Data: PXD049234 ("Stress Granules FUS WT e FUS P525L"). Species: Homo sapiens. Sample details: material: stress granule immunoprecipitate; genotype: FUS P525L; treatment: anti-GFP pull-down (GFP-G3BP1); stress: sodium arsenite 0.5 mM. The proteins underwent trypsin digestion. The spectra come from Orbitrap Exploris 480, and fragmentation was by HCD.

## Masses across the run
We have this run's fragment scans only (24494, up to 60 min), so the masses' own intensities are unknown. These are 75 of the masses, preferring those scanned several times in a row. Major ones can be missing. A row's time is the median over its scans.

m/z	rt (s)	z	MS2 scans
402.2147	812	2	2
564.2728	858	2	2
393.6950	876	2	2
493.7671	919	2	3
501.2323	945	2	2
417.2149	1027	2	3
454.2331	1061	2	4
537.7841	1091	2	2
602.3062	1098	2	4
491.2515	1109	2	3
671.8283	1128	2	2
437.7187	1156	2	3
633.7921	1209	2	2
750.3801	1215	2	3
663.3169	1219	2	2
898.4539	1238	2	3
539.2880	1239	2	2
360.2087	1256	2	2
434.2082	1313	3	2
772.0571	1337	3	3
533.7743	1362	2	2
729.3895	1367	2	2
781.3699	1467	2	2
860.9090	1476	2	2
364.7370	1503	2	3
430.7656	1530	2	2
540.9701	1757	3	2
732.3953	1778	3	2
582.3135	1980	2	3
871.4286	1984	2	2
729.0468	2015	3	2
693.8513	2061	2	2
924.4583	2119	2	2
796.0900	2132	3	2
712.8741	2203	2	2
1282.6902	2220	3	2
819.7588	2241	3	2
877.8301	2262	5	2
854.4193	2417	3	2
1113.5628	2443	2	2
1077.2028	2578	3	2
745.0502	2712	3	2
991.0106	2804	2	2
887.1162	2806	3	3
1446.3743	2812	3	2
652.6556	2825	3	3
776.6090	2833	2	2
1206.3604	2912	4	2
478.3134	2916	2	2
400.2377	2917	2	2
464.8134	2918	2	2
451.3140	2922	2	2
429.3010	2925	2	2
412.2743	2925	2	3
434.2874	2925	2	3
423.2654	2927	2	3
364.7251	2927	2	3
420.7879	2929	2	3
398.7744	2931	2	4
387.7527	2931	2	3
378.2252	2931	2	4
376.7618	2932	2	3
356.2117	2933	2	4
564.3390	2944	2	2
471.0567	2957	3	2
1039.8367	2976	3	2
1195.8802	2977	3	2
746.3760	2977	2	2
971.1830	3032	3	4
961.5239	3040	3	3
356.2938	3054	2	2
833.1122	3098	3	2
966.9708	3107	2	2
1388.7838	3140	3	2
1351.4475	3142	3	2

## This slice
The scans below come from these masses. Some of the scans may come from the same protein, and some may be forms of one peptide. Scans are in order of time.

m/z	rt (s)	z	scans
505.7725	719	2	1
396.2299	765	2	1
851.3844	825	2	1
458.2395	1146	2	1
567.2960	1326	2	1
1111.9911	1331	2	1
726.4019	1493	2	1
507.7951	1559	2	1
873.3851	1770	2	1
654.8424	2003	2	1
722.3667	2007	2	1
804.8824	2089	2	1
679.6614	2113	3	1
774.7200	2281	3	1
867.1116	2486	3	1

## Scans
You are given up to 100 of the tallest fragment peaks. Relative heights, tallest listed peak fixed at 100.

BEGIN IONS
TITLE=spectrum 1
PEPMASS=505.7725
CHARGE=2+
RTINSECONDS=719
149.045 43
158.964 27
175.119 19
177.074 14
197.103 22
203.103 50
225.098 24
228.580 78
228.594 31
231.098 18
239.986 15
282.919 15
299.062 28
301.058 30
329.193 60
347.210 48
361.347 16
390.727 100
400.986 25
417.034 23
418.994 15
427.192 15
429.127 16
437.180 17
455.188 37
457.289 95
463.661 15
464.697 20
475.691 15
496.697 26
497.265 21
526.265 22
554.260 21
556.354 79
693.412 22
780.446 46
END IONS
Candidates: {"TESHVKPGR": "confident, 99%"}
Protein: Synaptosomal-associated protein 47 (SNAP47, Q5SQN1)
Peak annotations: 175.119: y1; 197.103: int(SH-CO); 203.103: a2; 225.098: int(SH); 231.098: b2; 329.193: y3; 347.210: y6++; 390.727: y7++; 427.192: a4; 437.180: b4-H2O; 455.188: b4; 457.289: y4; 497.265: parent-NH3++; 526.265: a5; 554.260: b5; 556.354: y5; 693.412: y6; 780.446: y7

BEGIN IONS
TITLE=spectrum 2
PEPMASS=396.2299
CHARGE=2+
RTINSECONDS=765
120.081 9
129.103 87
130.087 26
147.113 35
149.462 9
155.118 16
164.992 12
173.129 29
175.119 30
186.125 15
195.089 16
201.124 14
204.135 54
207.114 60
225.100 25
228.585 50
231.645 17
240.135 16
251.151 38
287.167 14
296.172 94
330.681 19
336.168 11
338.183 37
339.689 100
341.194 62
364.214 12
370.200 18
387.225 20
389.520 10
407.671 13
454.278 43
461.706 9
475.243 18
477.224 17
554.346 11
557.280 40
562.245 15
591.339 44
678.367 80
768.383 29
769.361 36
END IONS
Candidates: {"LSHLHGK": "confident, 99%"}
Protein: WD repeat-containing protein 43 (WDR43, Q15061)
Peak annotations: 129.103: y1-H2O; 130.087: y1-NH3; 147.113: y1; 173.129: a2; 186.125: y2-H2O; 195.089: int(HG); 201.124: b2; 204.135: y2; 225.100: int(SH); 251.151: int(HL); 296.172: y5++; 330.681: y6-H2O++; 338.183: b3; 339.689: y6++; 341.194: y3; 387.225: parent-H2O++; 454.278: y4; 475.243: int(SHLH); 591.339: y5; 678.367: y6

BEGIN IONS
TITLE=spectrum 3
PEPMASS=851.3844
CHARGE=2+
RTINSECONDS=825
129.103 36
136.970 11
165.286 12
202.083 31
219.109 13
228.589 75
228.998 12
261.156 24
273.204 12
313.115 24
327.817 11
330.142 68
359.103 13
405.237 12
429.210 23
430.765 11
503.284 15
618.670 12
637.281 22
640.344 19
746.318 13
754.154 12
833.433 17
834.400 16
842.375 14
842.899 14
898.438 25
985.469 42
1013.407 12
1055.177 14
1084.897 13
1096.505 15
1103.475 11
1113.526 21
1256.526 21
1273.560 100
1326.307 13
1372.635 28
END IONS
Candidates: {"SNQVC[+57.0215]QSSGNHLENK": "confident, 99%"}
Protein: Centriolar coiled-coil protein of 110 kDa (CCP110, O43303)
Peak annotations: 129.103: y1-H2O; 202.083: b2; 261.156: y2; 313.115: b3-NH3; 330.142: b3; 429.210: b4; 503.284: y4; 637.281: y11++; 640.344: y5; 842.375: parent-H2O++; 898.438: y8; 985.469: y9; 1096.505: y10-NH3; 1113.526: y10; 1256.526: y11-NH3; 1273.560: y11; 1372.635: y12

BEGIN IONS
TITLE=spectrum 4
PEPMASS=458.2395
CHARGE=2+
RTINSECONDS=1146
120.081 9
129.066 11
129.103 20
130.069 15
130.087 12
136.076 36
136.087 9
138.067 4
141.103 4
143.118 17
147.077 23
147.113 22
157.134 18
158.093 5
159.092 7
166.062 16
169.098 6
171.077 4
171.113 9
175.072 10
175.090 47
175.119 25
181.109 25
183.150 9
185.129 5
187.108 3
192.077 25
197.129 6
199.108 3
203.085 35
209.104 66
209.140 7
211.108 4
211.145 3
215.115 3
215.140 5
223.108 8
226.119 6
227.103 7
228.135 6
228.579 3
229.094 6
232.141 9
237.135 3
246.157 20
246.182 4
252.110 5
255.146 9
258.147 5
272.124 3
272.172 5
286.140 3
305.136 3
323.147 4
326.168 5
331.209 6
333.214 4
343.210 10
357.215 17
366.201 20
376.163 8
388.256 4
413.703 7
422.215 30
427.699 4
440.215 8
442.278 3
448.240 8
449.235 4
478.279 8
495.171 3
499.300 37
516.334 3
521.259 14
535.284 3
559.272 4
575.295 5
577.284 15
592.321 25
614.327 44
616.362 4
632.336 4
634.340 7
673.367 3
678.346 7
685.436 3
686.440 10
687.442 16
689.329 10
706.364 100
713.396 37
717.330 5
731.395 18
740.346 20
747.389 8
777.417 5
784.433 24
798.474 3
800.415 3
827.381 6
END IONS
Candidates: {"MAVDGVAPR": "confident, 99%"}
Protein: 5'-3' exoribonuclease 1 (XRN1, Q8IZH2)
Peak annotations: 158.093: y1-NH3; 175.090: a2; 175.119: y1; 203.085: b2; 228.135: int(GVA); 255.146: y2-NH3; 272.124: int(VDG); 272.172: y2; 286.140: int(AVD); 343.210: y3; 442.278: y4; 449.235: parent-H2O++; 499.300: y5; 614.327: y6; 713.396: y7; 784.433: y8

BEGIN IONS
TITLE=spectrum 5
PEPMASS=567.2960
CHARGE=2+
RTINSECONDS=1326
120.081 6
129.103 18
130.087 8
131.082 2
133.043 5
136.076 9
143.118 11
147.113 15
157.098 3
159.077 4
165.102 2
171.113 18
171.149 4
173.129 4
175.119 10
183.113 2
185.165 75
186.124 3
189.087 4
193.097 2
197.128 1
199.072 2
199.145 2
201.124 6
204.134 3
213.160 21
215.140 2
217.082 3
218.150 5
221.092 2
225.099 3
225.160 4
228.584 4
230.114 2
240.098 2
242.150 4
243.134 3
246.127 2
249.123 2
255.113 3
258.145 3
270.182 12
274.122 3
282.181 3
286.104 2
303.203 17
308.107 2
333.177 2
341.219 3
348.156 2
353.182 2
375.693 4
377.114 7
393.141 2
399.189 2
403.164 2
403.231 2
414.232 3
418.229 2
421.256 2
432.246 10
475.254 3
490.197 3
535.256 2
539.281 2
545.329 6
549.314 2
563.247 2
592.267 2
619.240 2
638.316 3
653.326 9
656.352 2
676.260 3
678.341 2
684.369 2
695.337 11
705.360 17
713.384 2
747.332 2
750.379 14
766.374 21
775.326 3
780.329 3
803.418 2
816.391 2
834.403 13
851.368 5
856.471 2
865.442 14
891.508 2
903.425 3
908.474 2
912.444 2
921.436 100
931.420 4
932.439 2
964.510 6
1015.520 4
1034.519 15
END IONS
Candidates: {"VLSEC[+57.0215]IEGVK": "confident, 99%"}
Protein: Probable helicase with zinc finger domain (HELZ, P42694)
Peak annotations: 129.103: y1-H2O; 130.087: y1-NH3; 133.043: immonium C(cam); 147.113: y1; 157.098: int(GV); 173.129: int(LS-CO); 183.113: int(LS-H2O); 185.165: a2; 189.087: int(SE-CO); 199.072: int(SE-H2O); 201.124: int(LS); 213.160: b2; 215.140: int(IE-CO); 217.082: int(SE); 243.134: int(IE); 246.127: int(C[+57.0215]I-CO); 274.122: int(C[+57.0215]I); 282.181: b3-H2O; 303.203: y3; 353.182: y6++; 377.114: int(SEC[+57.0215]); 403.164: int(EC[+57.0215]I); 414.232: y4-H2O; 432.246: y4; 490.197: int(LSEC[+57.0215]); 545.329: y5; 705.360: y6; 816.391: y7-H2O; 834.403: y7; 903.425: y8-H2O; 921.436: y8; 1034.519: y9

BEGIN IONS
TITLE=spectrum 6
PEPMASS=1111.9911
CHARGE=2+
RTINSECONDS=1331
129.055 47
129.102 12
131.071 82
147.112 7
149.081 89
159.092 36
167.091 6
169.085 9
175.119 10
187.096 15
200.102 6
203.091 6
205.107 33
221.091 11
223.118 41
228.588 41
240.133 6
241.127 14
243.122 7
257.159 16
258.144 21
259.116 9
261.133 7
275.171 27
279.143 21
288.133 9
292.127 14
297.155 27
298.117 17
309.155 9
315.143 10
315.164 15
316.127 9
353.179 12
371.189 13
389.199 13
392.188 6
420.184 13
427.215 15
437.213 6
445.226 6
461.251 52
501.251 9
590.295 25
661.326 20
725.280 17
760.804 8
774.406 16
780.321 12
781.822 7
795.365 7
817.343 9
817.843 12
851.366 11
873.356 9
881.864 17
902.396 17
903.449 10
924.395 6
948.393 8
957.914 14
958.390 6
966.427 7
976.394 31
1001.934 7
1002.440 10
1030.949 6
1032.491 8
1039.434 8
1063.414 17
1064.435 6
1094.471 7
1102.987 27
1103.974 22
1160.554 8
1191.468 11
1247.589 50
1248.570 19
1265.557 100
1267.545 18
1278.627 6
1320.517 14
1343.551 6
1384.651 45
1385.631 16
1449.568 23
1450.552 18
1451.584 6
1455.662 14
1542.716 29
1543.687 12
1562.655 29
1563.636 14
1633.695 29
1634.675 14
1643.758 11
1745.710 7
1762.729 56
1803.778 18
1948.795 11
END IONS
Candidates: {"YGAQC[+57.0215]TSAHSQEELAEWQK": "confident, 99%"}
Protein: Probable helicase with zinc finger domain (HELZ, P42694)
Peak annotations: 129.102: y1-H2O; 147.112: y1; 159.092: immonium W; 200.102: int(AQ); 221.091: b2; 257.159: y2-H2O; 258.144: y2-NH3; 275.171: y2; 288.133: int(EW-CO); 292.127: b3; 298.117: int(EW-H2O); 315.143: int(WQ); 316.127: int(EW); 392.188: a4; 420.184: b4; 461.251: y3; 590.295: y4; 661.326: y5; 725.280: b13++; 774.406: y6; 781.822: b14++; 817.343: b15++; 817.843: b15++ M+1; 873.356: b16-NH3++; 881.864: b16++; 902.396: y15++; 903.449: y7; 948.393: a9; 957.914: y16-NH3++; 958.390: b9-H2O; 966.427: y16++; 976.394: b9; 1001.934: y17++; 1002.440: y17++ M+1; 1032.491: y8; 1063.414: b10; 1102.987: parent-H2O++; 1160.554: y9; 1191.468: b11; 1247.589: y10; 1320.517: b12; 1384.651: y11; 1449.568: b13; 1455.662: y12; 1542.716: y13; 1562.655: b14; 1633.695: b15; 1643.758: y14; 1745.710: b16-NH3; 1762.729: b16; 1803.778: y15; 1948.795: b17

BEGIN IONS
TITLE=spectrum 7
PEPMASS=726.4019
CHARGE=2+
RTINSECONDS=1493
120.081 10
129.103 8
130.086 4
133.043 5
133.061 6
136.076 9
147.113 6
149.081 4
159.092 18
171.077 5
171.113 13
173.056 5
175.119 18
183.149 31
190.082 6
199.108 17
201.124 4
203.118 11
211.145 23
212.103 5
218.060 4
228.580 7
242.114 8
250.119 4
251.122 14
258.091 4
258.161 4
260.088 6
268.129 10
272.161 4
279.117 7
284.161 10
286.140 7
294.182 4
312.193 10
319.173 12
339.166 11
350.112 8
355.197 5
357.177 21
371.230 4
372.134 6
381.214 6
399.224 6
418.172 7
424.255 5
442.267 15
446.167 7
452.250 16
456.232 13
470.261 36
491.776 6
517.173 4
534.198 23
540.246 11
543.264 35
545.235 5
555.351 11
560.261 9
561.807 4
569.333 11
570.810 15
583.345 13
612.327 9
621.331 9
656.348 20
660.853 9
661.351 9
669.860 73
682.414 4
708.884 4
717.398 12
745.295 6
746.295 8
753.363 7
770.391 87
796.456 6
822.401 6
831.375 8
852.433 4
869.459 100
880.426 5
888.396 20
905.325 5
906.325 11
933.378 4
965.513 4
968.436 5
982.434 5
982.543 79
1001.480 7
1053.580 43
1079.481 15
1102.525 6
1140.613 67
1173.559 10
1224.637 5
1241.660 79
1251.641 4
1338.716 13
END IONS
Candidates: {"LPTSALVNLSHGSR": "confident, 99%"}
Protein: 5'-3' exoribonuclease 1 (XRN1, Q8IZH2)
Peak annotations: 171.113: int(PT-CO); 175.119: y1; 183.149: a2; 199.108: int(PT); 201.124: int(LS); 211.145: b2; 268.129: int(PTS-H2O); 272.161: int(SAL); 286.140: int(PTS); 294.182: b3-H2O; 312.193: b3; 319.173: y3; 357.177: int(PTSA); 371.230: a4; 381.214: b4-H2O; 399.224: b4; 442.267: a5; 452.250: b5-H2O; 456.232: y4; 470.261: b5; 491.776: y9++; 543.264: y5; 555.351: a6; 561.807: y11-H2O++; 569.333: int(PTSALV); 570.810: y11++; 583.345: b6; 612.327: y12-H2O++; 621.331: y12++; 656.348: y6; 660.853: y13-H2O++; 661.351: y13-NH3++; 669.860: y13++; 682.414: b7; 717.398: parent-H2O++; 753.363: y7-NH3; 770.391: y7; 796.456: b8; 852.433: y8-NH3; 869.459: y8; 965.513: y9-NH3; 982.543: y9; 1053.580: y10; 1140.613: y11; 1224.637: y12-NH3; 1241.660: y12; 1338.716: y13

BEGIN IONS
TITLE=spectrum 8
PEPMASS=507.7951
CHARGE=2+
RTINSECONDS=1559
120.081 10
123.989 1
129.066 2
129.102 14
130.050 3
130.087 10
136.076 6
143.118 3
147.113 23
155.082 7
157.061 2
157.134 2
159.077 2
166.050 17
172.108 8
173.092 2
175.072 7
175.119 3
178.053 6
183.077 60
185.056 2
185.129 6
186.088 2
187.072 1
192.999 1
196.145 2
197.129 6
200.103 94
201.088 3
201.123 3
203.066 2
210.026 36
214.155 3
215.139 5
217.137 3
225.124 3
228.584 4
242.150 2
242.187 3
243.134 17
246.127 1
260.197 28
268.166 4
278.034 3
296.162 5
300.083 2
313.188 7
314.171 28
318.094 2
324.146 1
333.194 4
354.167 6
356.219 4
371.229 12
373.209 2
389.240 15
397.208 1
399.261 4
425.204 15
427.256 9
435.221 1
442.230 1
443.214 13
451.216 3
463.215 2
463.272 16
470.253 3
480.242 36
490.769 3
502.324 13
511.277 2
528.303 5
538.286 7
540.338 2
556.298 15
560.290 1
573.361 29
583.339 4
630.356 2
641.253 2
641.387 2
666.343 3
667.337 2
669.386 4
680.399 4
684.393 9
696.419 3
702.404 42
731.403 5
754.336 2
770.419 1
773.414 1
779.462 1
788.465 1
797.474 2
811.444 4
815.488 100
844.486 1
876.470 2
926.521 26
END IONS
Candidates: {"AQLEALELK": "confident, 99%"}
Protein: Probable helicase with zinc finger domain (HELZ, P42694)
Peak annotations: 129.102: y1-H2O; 130.087: y1-NH3; 147.113: y1; 157.134: int(AL-CO); 172.108: a2; 173.092: int(EA-CO); 183.077: b2-NH3; 185.129: int(AL); 200.103: b2; 201.088: int(EA); 214.155: int(QL-CO); 215.139: int(LE-CO); 225.124: int(LE-H2O); 242.150: int(QL); 242.187: y2-H2O; 243.134: int(LE); 260.197: y2; 296.162: b3-NH3; 313.188: b3; 314.171: int(LEA); 356.219: int(LEL); 371.229: y3-H2O; 389.240: y3; 425.204: b4-NH3; 427.256: int(LEAL); 442.230: b4; 443.214: int(EALE); 463.272: y8-H2O++; 502.324: y4; 573.361: y5; 684.393: y6-H2O; 702.404: y6; 797.474: y7-H2O; 815.488: y7; 926.521: y8-NH3

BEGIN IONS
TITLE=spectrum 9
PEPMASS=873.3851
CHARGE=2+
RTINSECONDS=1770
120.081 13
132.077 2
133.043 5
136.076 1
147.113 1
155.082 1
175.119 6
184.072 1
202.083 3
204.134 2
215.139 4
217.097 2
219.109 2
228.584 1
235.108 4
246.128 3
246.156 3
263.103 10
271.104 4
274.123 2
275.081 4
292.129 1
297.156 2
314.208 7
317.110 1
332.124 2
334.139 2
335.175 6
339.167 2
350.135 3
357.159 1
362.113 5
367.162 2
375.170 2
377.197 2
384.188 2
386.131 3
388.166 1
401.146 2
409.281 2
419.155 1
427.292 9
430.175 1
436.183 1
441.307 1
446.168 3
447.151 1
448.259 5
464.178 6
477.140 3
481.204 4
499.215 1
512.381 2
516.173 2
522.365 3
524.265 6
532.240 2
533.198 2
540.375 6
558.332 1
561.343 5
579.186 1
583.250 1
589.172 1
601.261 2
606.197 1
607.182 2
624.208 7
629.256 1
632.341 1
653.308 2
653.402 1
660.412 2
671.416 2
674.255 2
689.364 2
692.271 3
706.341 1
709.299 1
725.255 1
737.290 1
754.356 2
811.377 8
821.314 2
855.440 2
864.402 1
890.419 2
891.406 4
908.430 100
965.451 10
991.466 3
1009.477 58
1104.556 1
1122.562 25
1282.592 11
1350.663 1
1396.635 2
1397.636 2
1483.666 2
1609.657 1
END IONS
Candidates: {"FDSNC[+57.0215]ITPGTEFMAR": "confident, 99%"}
Protein: 5'-3' exoribonuclease 1 (XRN1, Q8IZH2)
Peak annotations: 120.081: immonium F; 133.043: immonium C(cam); 155.082: int(PG); 175.119: y1; 184.072: int(SN-H2O); 202.083: int(SN); 215.139: int(IT); 235.108: a2; 246.128: int(C[+57.0215]I-CO); 246.156: y2; 263.103: b2; 274.123: int(C[+57.0215]I); 275.081: int(NC[+57.0215]); 317.110: int(DSN); 332.124: b3-H2O; 350.135: b3; 357.159: int(C[+57.0215]IT-H2O); 362.113: int(SNC[+57.0215]); 375.170: int(C[+57.0215]IT); 377.197: y3; 388.166: int(NC[+57.0215]I); 436.183: a4; 446.168: b4-H2O; 447.151: b4-NH3; 464.178: b4; 477.140: int(DSNC[+57.0215]); 524.265: y4; 532.240: int(PGTEF); 606.197: b5-H2O; 607.182: b5-NH3; 624.208: b5; 653.308: y5; 709.299: a6; 737.290: b6; 754.356: y6; 811.377: y7; 821.314: b7-NH3; 890.419: y8-H2O; 891.406: y8-NH3; 908.430: y8; 991.466: y9-H2O; 1009.477: y9; 1104.556: y10-H2O; 1122.562: y10; 1282.592: y11; 1396.635: y12; 1397.636: y12 M+1; 1483.666: y13

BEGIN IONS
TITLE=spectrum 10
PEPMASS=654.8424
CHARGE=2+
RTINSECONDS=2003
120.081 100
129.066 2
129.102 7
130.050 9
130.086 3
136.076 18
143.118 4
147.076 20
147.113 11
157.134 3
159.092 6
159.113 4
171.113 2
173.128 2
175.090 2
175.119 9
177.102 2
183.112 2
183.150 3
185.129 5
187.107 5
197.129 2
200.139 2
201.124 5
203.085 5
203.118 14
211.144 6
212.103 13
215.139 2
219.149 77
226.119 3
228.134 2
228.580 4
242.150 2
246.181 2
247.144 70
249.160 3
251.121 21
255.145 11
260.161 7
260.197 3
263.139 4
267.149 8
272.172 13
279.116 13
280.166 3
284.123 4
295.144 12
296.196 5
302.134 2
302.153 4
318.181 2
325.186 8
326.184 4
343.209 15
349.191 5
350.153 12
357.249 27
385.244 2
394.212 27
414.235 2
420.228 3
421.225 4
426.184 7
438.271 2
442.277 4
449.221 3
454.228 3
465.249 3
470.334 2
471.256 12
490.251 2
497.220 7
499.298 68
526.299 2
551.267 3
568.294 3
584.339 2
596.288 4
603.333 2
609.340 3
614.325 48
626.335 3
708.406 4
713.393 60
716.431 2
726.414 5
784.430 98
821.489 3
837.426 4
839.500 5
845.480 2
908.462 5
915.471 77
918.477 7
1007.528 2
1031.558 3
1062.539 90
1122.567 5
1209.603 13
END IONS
Relative to scan 4, this peptide measures about 393.21 Da heavier. Shared peaks include scan 4's y1, y2, y3, y4, y5, y6, y7 and y8. Shifted by that mass: that scan's b2 to 596.288 (b5 here).
Candidates: {"VFFMAVDGVAPR": "confident, 99%"}
Protein: 5'-3' exoribonuclease 1 (XRN1, Q8IZH2)
Peak annotations: 120.081: immonium F; 143.118: int(AV-CO); 171.113: int(AV); 175.090: int(MA-CO); 175.119: y1; 203.085: int(MA); 219.149: a2; 228.134: int(GVA); 247.144: b2; 251.121: int(FM-CO); 255.145: y2-NH3; 267.149: int(FF-CO); 272.172: y2; 279.116: int(FM); 295.144: int(FF); 302.153: int(MAV); 325.186: int(GVAP); 326.184: y3-NH3; 343.209: y3; 350.153: int(FMA); 394.212: b3; 426.184: int(FFM); 442.277: y4; 449.221: int(FMAV); 497.220: int(FFMA); 499.298: y5; 568.294: a5; 596.288: b5; 614.325: y6; 713.393: y7; 784.430: y8; 915.471: y9; 1062.539: y10; 1209.603: y11

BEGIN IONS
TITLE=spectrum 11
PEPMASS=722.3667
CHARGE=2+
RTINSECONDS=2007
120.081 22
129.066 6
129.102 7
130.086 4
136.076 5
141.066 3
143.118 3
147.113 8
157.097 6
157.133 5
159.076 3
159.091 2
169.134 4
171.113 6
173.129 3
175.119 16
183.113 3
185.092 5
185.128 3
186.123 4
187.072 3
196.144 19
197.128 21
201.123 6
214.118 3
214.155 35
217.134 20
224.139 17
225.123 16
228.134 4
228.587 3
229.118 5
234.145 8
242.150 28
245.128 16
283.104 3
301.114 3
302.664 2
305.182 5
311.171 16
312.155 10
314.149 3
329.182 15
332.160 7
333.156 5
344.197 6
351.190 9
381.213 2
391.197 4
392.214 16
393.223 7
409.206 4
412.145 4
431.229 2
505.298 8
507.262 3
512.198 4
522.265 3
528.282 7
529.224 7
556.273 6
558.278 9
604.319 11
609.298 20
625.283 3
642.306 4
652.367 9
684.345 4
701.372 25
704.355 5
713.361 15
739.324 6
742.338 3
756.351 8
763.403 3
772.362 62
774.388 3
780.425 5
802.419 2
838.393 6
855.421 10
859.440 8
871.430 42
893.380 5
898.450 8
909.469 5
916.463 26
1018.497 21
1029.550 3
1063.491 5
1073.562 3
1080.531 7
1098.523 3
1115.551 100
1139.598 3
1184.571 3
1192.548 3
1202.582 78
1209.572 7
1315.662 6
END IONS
Candidates: {"QLSPFVYSEFAR": "confident, 99%"}
Protein: Probable helicase with zinc finger domain (HELZ, P42694)
Peak annotations: 120.081: immonium F; 136.076: immonium Y; 157.097: int(SP-CO); 173.129: int(LS-CO); 175.119: y1; 183.113: int(LS-H2O); 185.092: int(SP); 201.123: int(LS); 214.155: a2; 217.134: int(PF-CO); 224.139: b2-H2O; 225.123: b2-NH3; 242.150: b2; 245.128: int(PF); 311.171: b3-H2O; 312.155: b3-NH3; 314.149: int(SPF-H2O); 329.182: b3; 332.160: int(SPF); 344.197: int(PFV); 393.223: y3; 409.206: b4-NH3; 431.229: int(SPFV); 507.262: int(PFVY); 522.265: y4; 556.273: b5-NH3; 558.278: y9++; 609.298: y5; 713.361: parent-H2O++; 772.362: y6; 871.430: y7; 1018.497: y8; 1098.523: y9-NH3; 1115.551: y9; 1184.571: y10-H2O; 1202.582: y10; 1315.662: y11

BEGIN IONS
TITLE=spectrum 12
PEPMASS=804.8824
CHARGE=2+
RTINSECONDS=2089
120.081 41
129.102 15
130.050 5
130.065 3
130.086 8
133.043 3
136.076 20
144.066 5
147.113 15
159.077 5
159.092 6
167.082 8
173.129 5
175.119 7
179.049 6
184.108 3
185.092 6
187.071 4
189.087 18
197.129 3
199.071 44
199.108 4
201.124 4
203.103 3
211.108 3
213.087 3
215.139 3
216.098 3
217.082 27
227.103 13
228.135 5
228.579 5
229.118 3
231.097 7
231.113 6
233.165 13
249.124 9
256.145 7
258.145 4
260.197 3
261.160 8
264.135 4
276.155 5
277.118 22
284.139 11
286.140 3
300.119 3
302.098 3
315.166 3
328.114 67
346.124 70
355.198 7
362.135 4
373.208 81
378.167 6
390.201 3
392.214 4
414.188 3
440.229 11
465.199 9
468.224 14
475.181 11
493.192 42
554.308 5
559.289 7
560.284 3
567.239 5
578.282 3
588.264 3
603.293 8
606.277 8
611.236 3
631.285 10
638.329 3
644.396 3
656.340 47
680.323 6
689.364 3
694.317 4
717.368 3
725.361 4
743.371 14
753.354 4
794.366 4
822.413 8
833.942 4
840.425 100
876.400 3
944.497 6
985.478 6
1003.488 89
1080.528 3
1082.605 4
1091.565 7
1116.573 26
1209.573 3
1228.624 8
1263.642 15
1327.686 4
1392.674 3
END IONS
Candidates: {"DTEFIYPSPWPEK": "confident, 99%"}
Protein: 5'-3' exoribonuclease 1 (XRN1, Q8IZH2)
Peak annotations: 120.081: immonium F; 129.102: y1-H2O; 130.086: y1-NH3; 136.076: immonium Y; 147.113: y1; 159.092: immonium W; 167.082: int(PS-H2O); 185.092: int(PS); 189.087: a2; 199.071: b2-H2O; 199.108: int(PE-CO); 203.103: int(TE-CO); 213.087: int(TE-H2O); 217.082: b2; 227.103: int(PE); 231.097: int(TE); 233.165: int(FI-CO); 249.124: int(EF-CO); 256.145: int(PW-CO); 258.145: y2-H2O; 261.160: int(FI); 276.155: y2; 277.118: int(EF); 284.139: int(PW); 328.114: b3-H2O; 346.124: b3; 355.198: y3-H2O; 373.208: y3; 378.167: int(TEF); 390.201: int(EFI); 465.199: a4; 468.224: int(PSPW); 475.181: b4-H2O; 493.192: b4; 559.289: y4; 578.282: a5; 588.264: b5-H2O; 606.277: b5; 638.329: y5-H2O; 656.340: y5; 694.317: int(PSPWPE); 725.361: y6-H2O; 743.371: y6; 822.413: y7-H2O; 840.425: y7; 985.478: y8-H2O; 1003.488: y8; 1116.573: y9; 1263.642: y10; 1392.674: y11

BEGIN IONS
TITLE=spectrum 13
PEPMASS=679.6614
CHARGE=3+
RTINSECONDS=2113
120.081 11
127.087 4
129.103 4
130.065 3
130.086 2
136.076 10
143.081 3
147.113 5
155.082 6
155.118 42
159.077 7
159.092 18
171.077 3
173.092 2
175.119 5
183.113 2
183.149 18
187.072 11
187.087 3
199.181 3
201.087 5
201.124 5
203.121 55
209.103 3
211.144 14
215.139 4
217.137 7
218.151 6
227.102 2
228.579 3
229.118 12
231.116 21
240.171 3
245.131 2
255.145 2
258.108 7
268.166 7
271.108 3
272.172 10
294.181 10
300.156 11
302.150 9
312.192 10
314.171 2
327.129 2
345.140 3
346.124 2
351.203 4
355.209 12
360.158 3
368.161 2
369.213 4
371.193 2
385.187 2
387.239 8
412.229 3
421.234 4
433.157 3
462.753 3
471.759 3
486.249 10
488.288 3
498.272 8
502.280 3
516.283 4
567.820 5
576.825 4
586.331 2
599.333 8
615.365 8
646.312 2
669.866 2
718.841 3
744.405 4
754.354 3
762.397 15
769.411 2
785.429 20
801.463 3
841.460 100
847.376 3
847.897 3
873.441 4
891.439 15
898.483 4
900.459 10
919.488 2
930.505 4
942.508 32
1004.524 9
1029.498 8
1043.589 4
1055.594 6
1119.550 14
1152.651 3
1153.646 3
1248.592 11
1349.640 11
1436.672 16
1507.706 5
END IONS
Candidates: {"VMIDAASTEDLEYLMHAK": "confident, 99%"}
Protein: Probable helicase with zinc finger domain (HELZ, P42694)
Peak annotations: 129.103: y1-H2O; 130.086: y1-NH3; 136.076: immonium Y; 147.113: y1; 201.124: y2-NH3; 203.121: a2; 218.151: y2; 231.116: b2; 258.108: int(DAA); 300.156: int(IDA); 345.140: int(DAAS); 346.124: int(TED); 355.209: y3; 360.158: int(MID); 371.193: int(IDAA); 433.157: int(STED); 486.249: y4; 599.333: y5; 718.841: y12++; 754.354: y13++; 762.397: y6; 891.439: y7; 1004.524: y8; 1119.550: y9; 1248.592: y10; 1349.640: y11; 1436.672: y12; 1507.706: y13

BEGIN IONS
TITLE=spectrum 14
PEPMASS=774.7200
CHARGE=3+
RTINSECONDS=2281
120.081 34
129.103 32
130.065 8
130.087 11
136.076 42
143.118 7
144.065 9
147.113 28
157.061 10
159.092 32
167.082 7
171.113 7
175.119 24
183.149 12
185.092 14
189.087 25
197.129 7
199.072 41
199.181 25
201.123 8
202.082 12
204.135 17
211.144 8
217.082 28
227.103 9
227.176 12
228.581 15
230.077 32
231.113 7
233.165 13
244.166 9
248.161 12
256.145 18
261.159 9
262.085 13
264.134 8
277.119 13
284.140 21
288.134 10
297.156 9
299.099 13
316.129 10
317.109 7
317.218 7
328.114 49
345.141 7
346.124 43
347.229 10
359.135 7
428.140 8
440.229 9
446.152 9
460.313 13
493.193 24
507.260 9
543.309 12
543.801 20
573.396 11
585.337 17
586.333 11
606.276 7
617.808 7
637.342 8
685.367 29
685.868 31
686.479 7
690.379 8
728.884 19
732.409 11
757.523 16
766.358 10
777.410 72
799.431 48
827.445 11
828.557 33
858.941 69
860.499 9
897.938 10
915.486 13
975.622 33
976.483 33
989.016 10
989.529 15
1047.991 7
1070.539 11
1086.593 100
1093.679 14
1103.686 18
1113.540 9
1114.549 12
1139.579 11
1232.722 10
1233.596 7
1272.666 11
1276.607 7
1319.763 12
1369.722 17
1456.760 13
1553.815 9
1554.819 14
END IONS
Compared with scan 12, this peptide measures about 713.39 Da heavier. The peaks in common include that scan's b2, b3, b4 and b5. Shifted by that mass: that scan's y1 to 860.499 (y7 here), y3 to 1086.593 (y9 here), y4 to 1272.666 (y10 here), y5 to 1369.722 (y11 here), y6 to 1456.760 (y12 here).
Candidates: {"DTEFIYPSPWPEKFPAIER": "confident, 99%"}
Protein: 5'-3' exoribonuclease 1 (XRN1, Q8IZH2)
Peak annotations: 120.081: immonium F; 136.076: immonium Y; 159.092: immonium W; 167.082: int(PS-H2O); 175.119: y1; 185.092: int(PS); 189.087: a2; 199.072: b2-H2O; 217.082: b2; 227.103: int(PE); 233.165: int(FI-CO); 256.145: int(PW-CO); 261.159: int(FI); 277.119: int(EF); 284.140: int(PW); 328.114: b3-H2O; 346.124: b3; 493.193: b4; 543.801: y9++; 585.337: y5; 606.276: b5; 685.367: y11++; 685.868: y11++ M+1; 728.884: y12++; 732.409: y6; 777.410: y13++; 858.941: y14++; 860.499: y7; 915.486: y15++; 989.016: y16++; 1086.593: y9; 1272.666: y10; 1369.722: y11; 1456.760: y12; 1553.815: y13; 1554.819: y13 M+1

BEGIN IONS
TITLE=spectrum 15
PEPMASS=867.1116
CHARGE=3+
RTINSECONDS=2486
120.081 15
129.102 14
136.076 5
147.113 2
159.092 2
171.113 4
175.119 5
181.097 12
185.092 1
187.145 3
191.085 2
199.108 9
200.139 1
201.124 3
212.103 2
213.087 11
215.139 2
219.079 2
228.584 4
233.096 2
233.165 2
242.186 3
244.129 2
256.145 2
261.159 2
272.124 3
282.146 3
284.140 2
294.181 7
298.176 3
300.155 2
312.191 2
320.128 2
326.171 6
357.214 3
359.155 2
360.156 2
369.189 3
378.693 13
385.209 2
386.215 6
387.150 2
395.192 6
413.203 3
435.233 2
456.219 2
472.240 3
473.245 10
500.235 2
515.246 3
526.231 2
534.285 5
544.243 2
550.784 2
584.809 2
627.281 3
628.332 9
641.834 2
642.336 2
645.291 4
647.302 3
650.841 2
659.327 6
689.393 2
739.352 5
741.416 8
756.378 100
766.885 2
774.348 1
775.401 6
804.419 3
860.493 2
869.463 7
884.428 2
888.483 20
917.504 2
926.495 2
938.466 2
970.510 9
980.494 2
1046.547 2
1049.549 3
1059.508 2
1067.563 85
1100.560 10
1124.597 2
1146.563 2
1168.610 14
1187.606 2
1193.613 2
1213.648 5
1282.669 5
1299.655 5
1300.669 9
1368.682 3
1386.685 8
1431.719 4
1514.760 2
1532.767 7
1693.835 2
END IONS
Candidates: {"IKDN[+0.9840]GVLFPDISMTPTIPWSPNR": "confident, 98%"}
Protein: Probable helicase with zinc finger domain (HELZ, P42694)
Peak annotations: 120.081: immonium F; 159.092: immonium W; 171.113: int(TP-CO); 175.119: y1; 181.097: int(TP-H2O); 185.092: int(SP); 187.145: int(TI-CO); 191.085: int(SM-CO); 199.108: int(TP); 201.124: int(IS); 212.103: int(PN); 213.087: int(PD); 215.139: int(TI); 219.079: int(SM); 233.096: int(MT); 233.165: int(LF-CO); 242.186: b2; 244.129: int(KD); 256.145: int(PW-CO); 261.159: int(LF); 272.124: int(N[+0.9840]GV); 282.146: int(TPT-H2O); 284.140: int(PW); 294.181: int(PTI-H2O); 300.155: int(TPT); 312.191: int(PTI); 320.128: int(SMT); 326.171: int(PDI); 357.214: b3; 359.155: int(KDN[+0.9840]); 360.156: int(FPD); 369.189: y3-NH3; 378.693: y6++; 385.209: int(N[+0.9840]GVL); 386.215: y3; 387.150: int(DN[+0.9840]GV); 413.203: int(PDIS); 435.233: y7++; 456.219: y4-NH3; 472.240: b4; 473.245: y4; 534.285: y9++; 544.243: int(PDISM); 550.784: b10++; 584.809: y10++; 628.332: b6; 641.834: b12-H2O++; 642.336: b12-H2O++ M+1; 645.291: int(PDISMT); 650.841: b12++; 659.327: y5; 739.352: y6-NH3; 741.416: b7; 756.378: y6; 766.885: b14++; 860.493: a8; 869.463: y7; 888.483: b8; 970.510: y8; 1049.549: y9-H2O; 1067.563: y9; 1100.560: b10; 1168.610: y10; 1213.648: b11; 1282.669: b12-H2O; 1299.655: y11; 1300.669: b12; 1368.682: y12-H2O; 1386.685: y12; 1431.719: b13; 1514.760: b14-H2O; 1532.767: b14; 1693.835: y15-H2O

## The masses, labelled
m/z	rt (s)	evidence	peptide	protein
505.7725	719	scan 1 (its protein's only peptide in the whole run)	TESHVKPGR	SNAP47 (rests on one peptide)
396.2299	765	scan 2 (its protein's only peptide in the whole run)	LSHLHGK	WDR43 (rests on one peptide)
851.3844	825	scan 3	SNQVC[+57.0215]QSSGNHLENK	CCP110
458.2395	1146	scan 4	MAVDGVAPR	XRN1
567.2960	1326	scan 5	VLSEC[+57.0215]IEGVK	HELZ
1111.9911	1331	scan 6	YGAQC[+57.0215]TSAHSQEELAEWQK	HELZ
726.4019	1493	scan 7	LPTSALVNLSHGSR	XRN1
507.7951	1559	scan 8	AQLEALELK	HELZ
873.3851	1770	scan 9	FDSNC[+57.0215]ITPGTEFMAR	XRN1
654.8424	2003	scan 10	VFFMAVDGVAPR	XRN1
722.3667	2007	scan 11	QLSPFVYSEFAR	HELZ
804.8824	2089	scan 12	DTEFIYPSPWPEK	XRN1
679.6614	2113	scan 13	VMIDAASTEDLEYLMHAK	HELZ
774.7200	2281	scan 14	DTEFIYPSPWPEKFPAIER	XRN1
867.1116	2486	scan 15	IKDN[+0.9840]GVLFPDISMTPTIPWSPNR	HELZ

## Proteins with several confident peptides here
- Scans 4, 7, 9, 10, 12 and 14: 6 peptides of 5'-3' exoribonuclease 1 (XRN1, Q8IZH2). These scans cover residues 80-91, 128-142, 606-624 and 1164-1177 of its 1706 residues.
- Scans 5, 6, 8, 11, 13 and 15: 6 peptides of Probable helicase with zinc finger domain (HELZ, P42694). These scans cover residues 195-213, 252-261, 379-396, 610-632, 825-836 and 1087-1095 of its 1942 residues.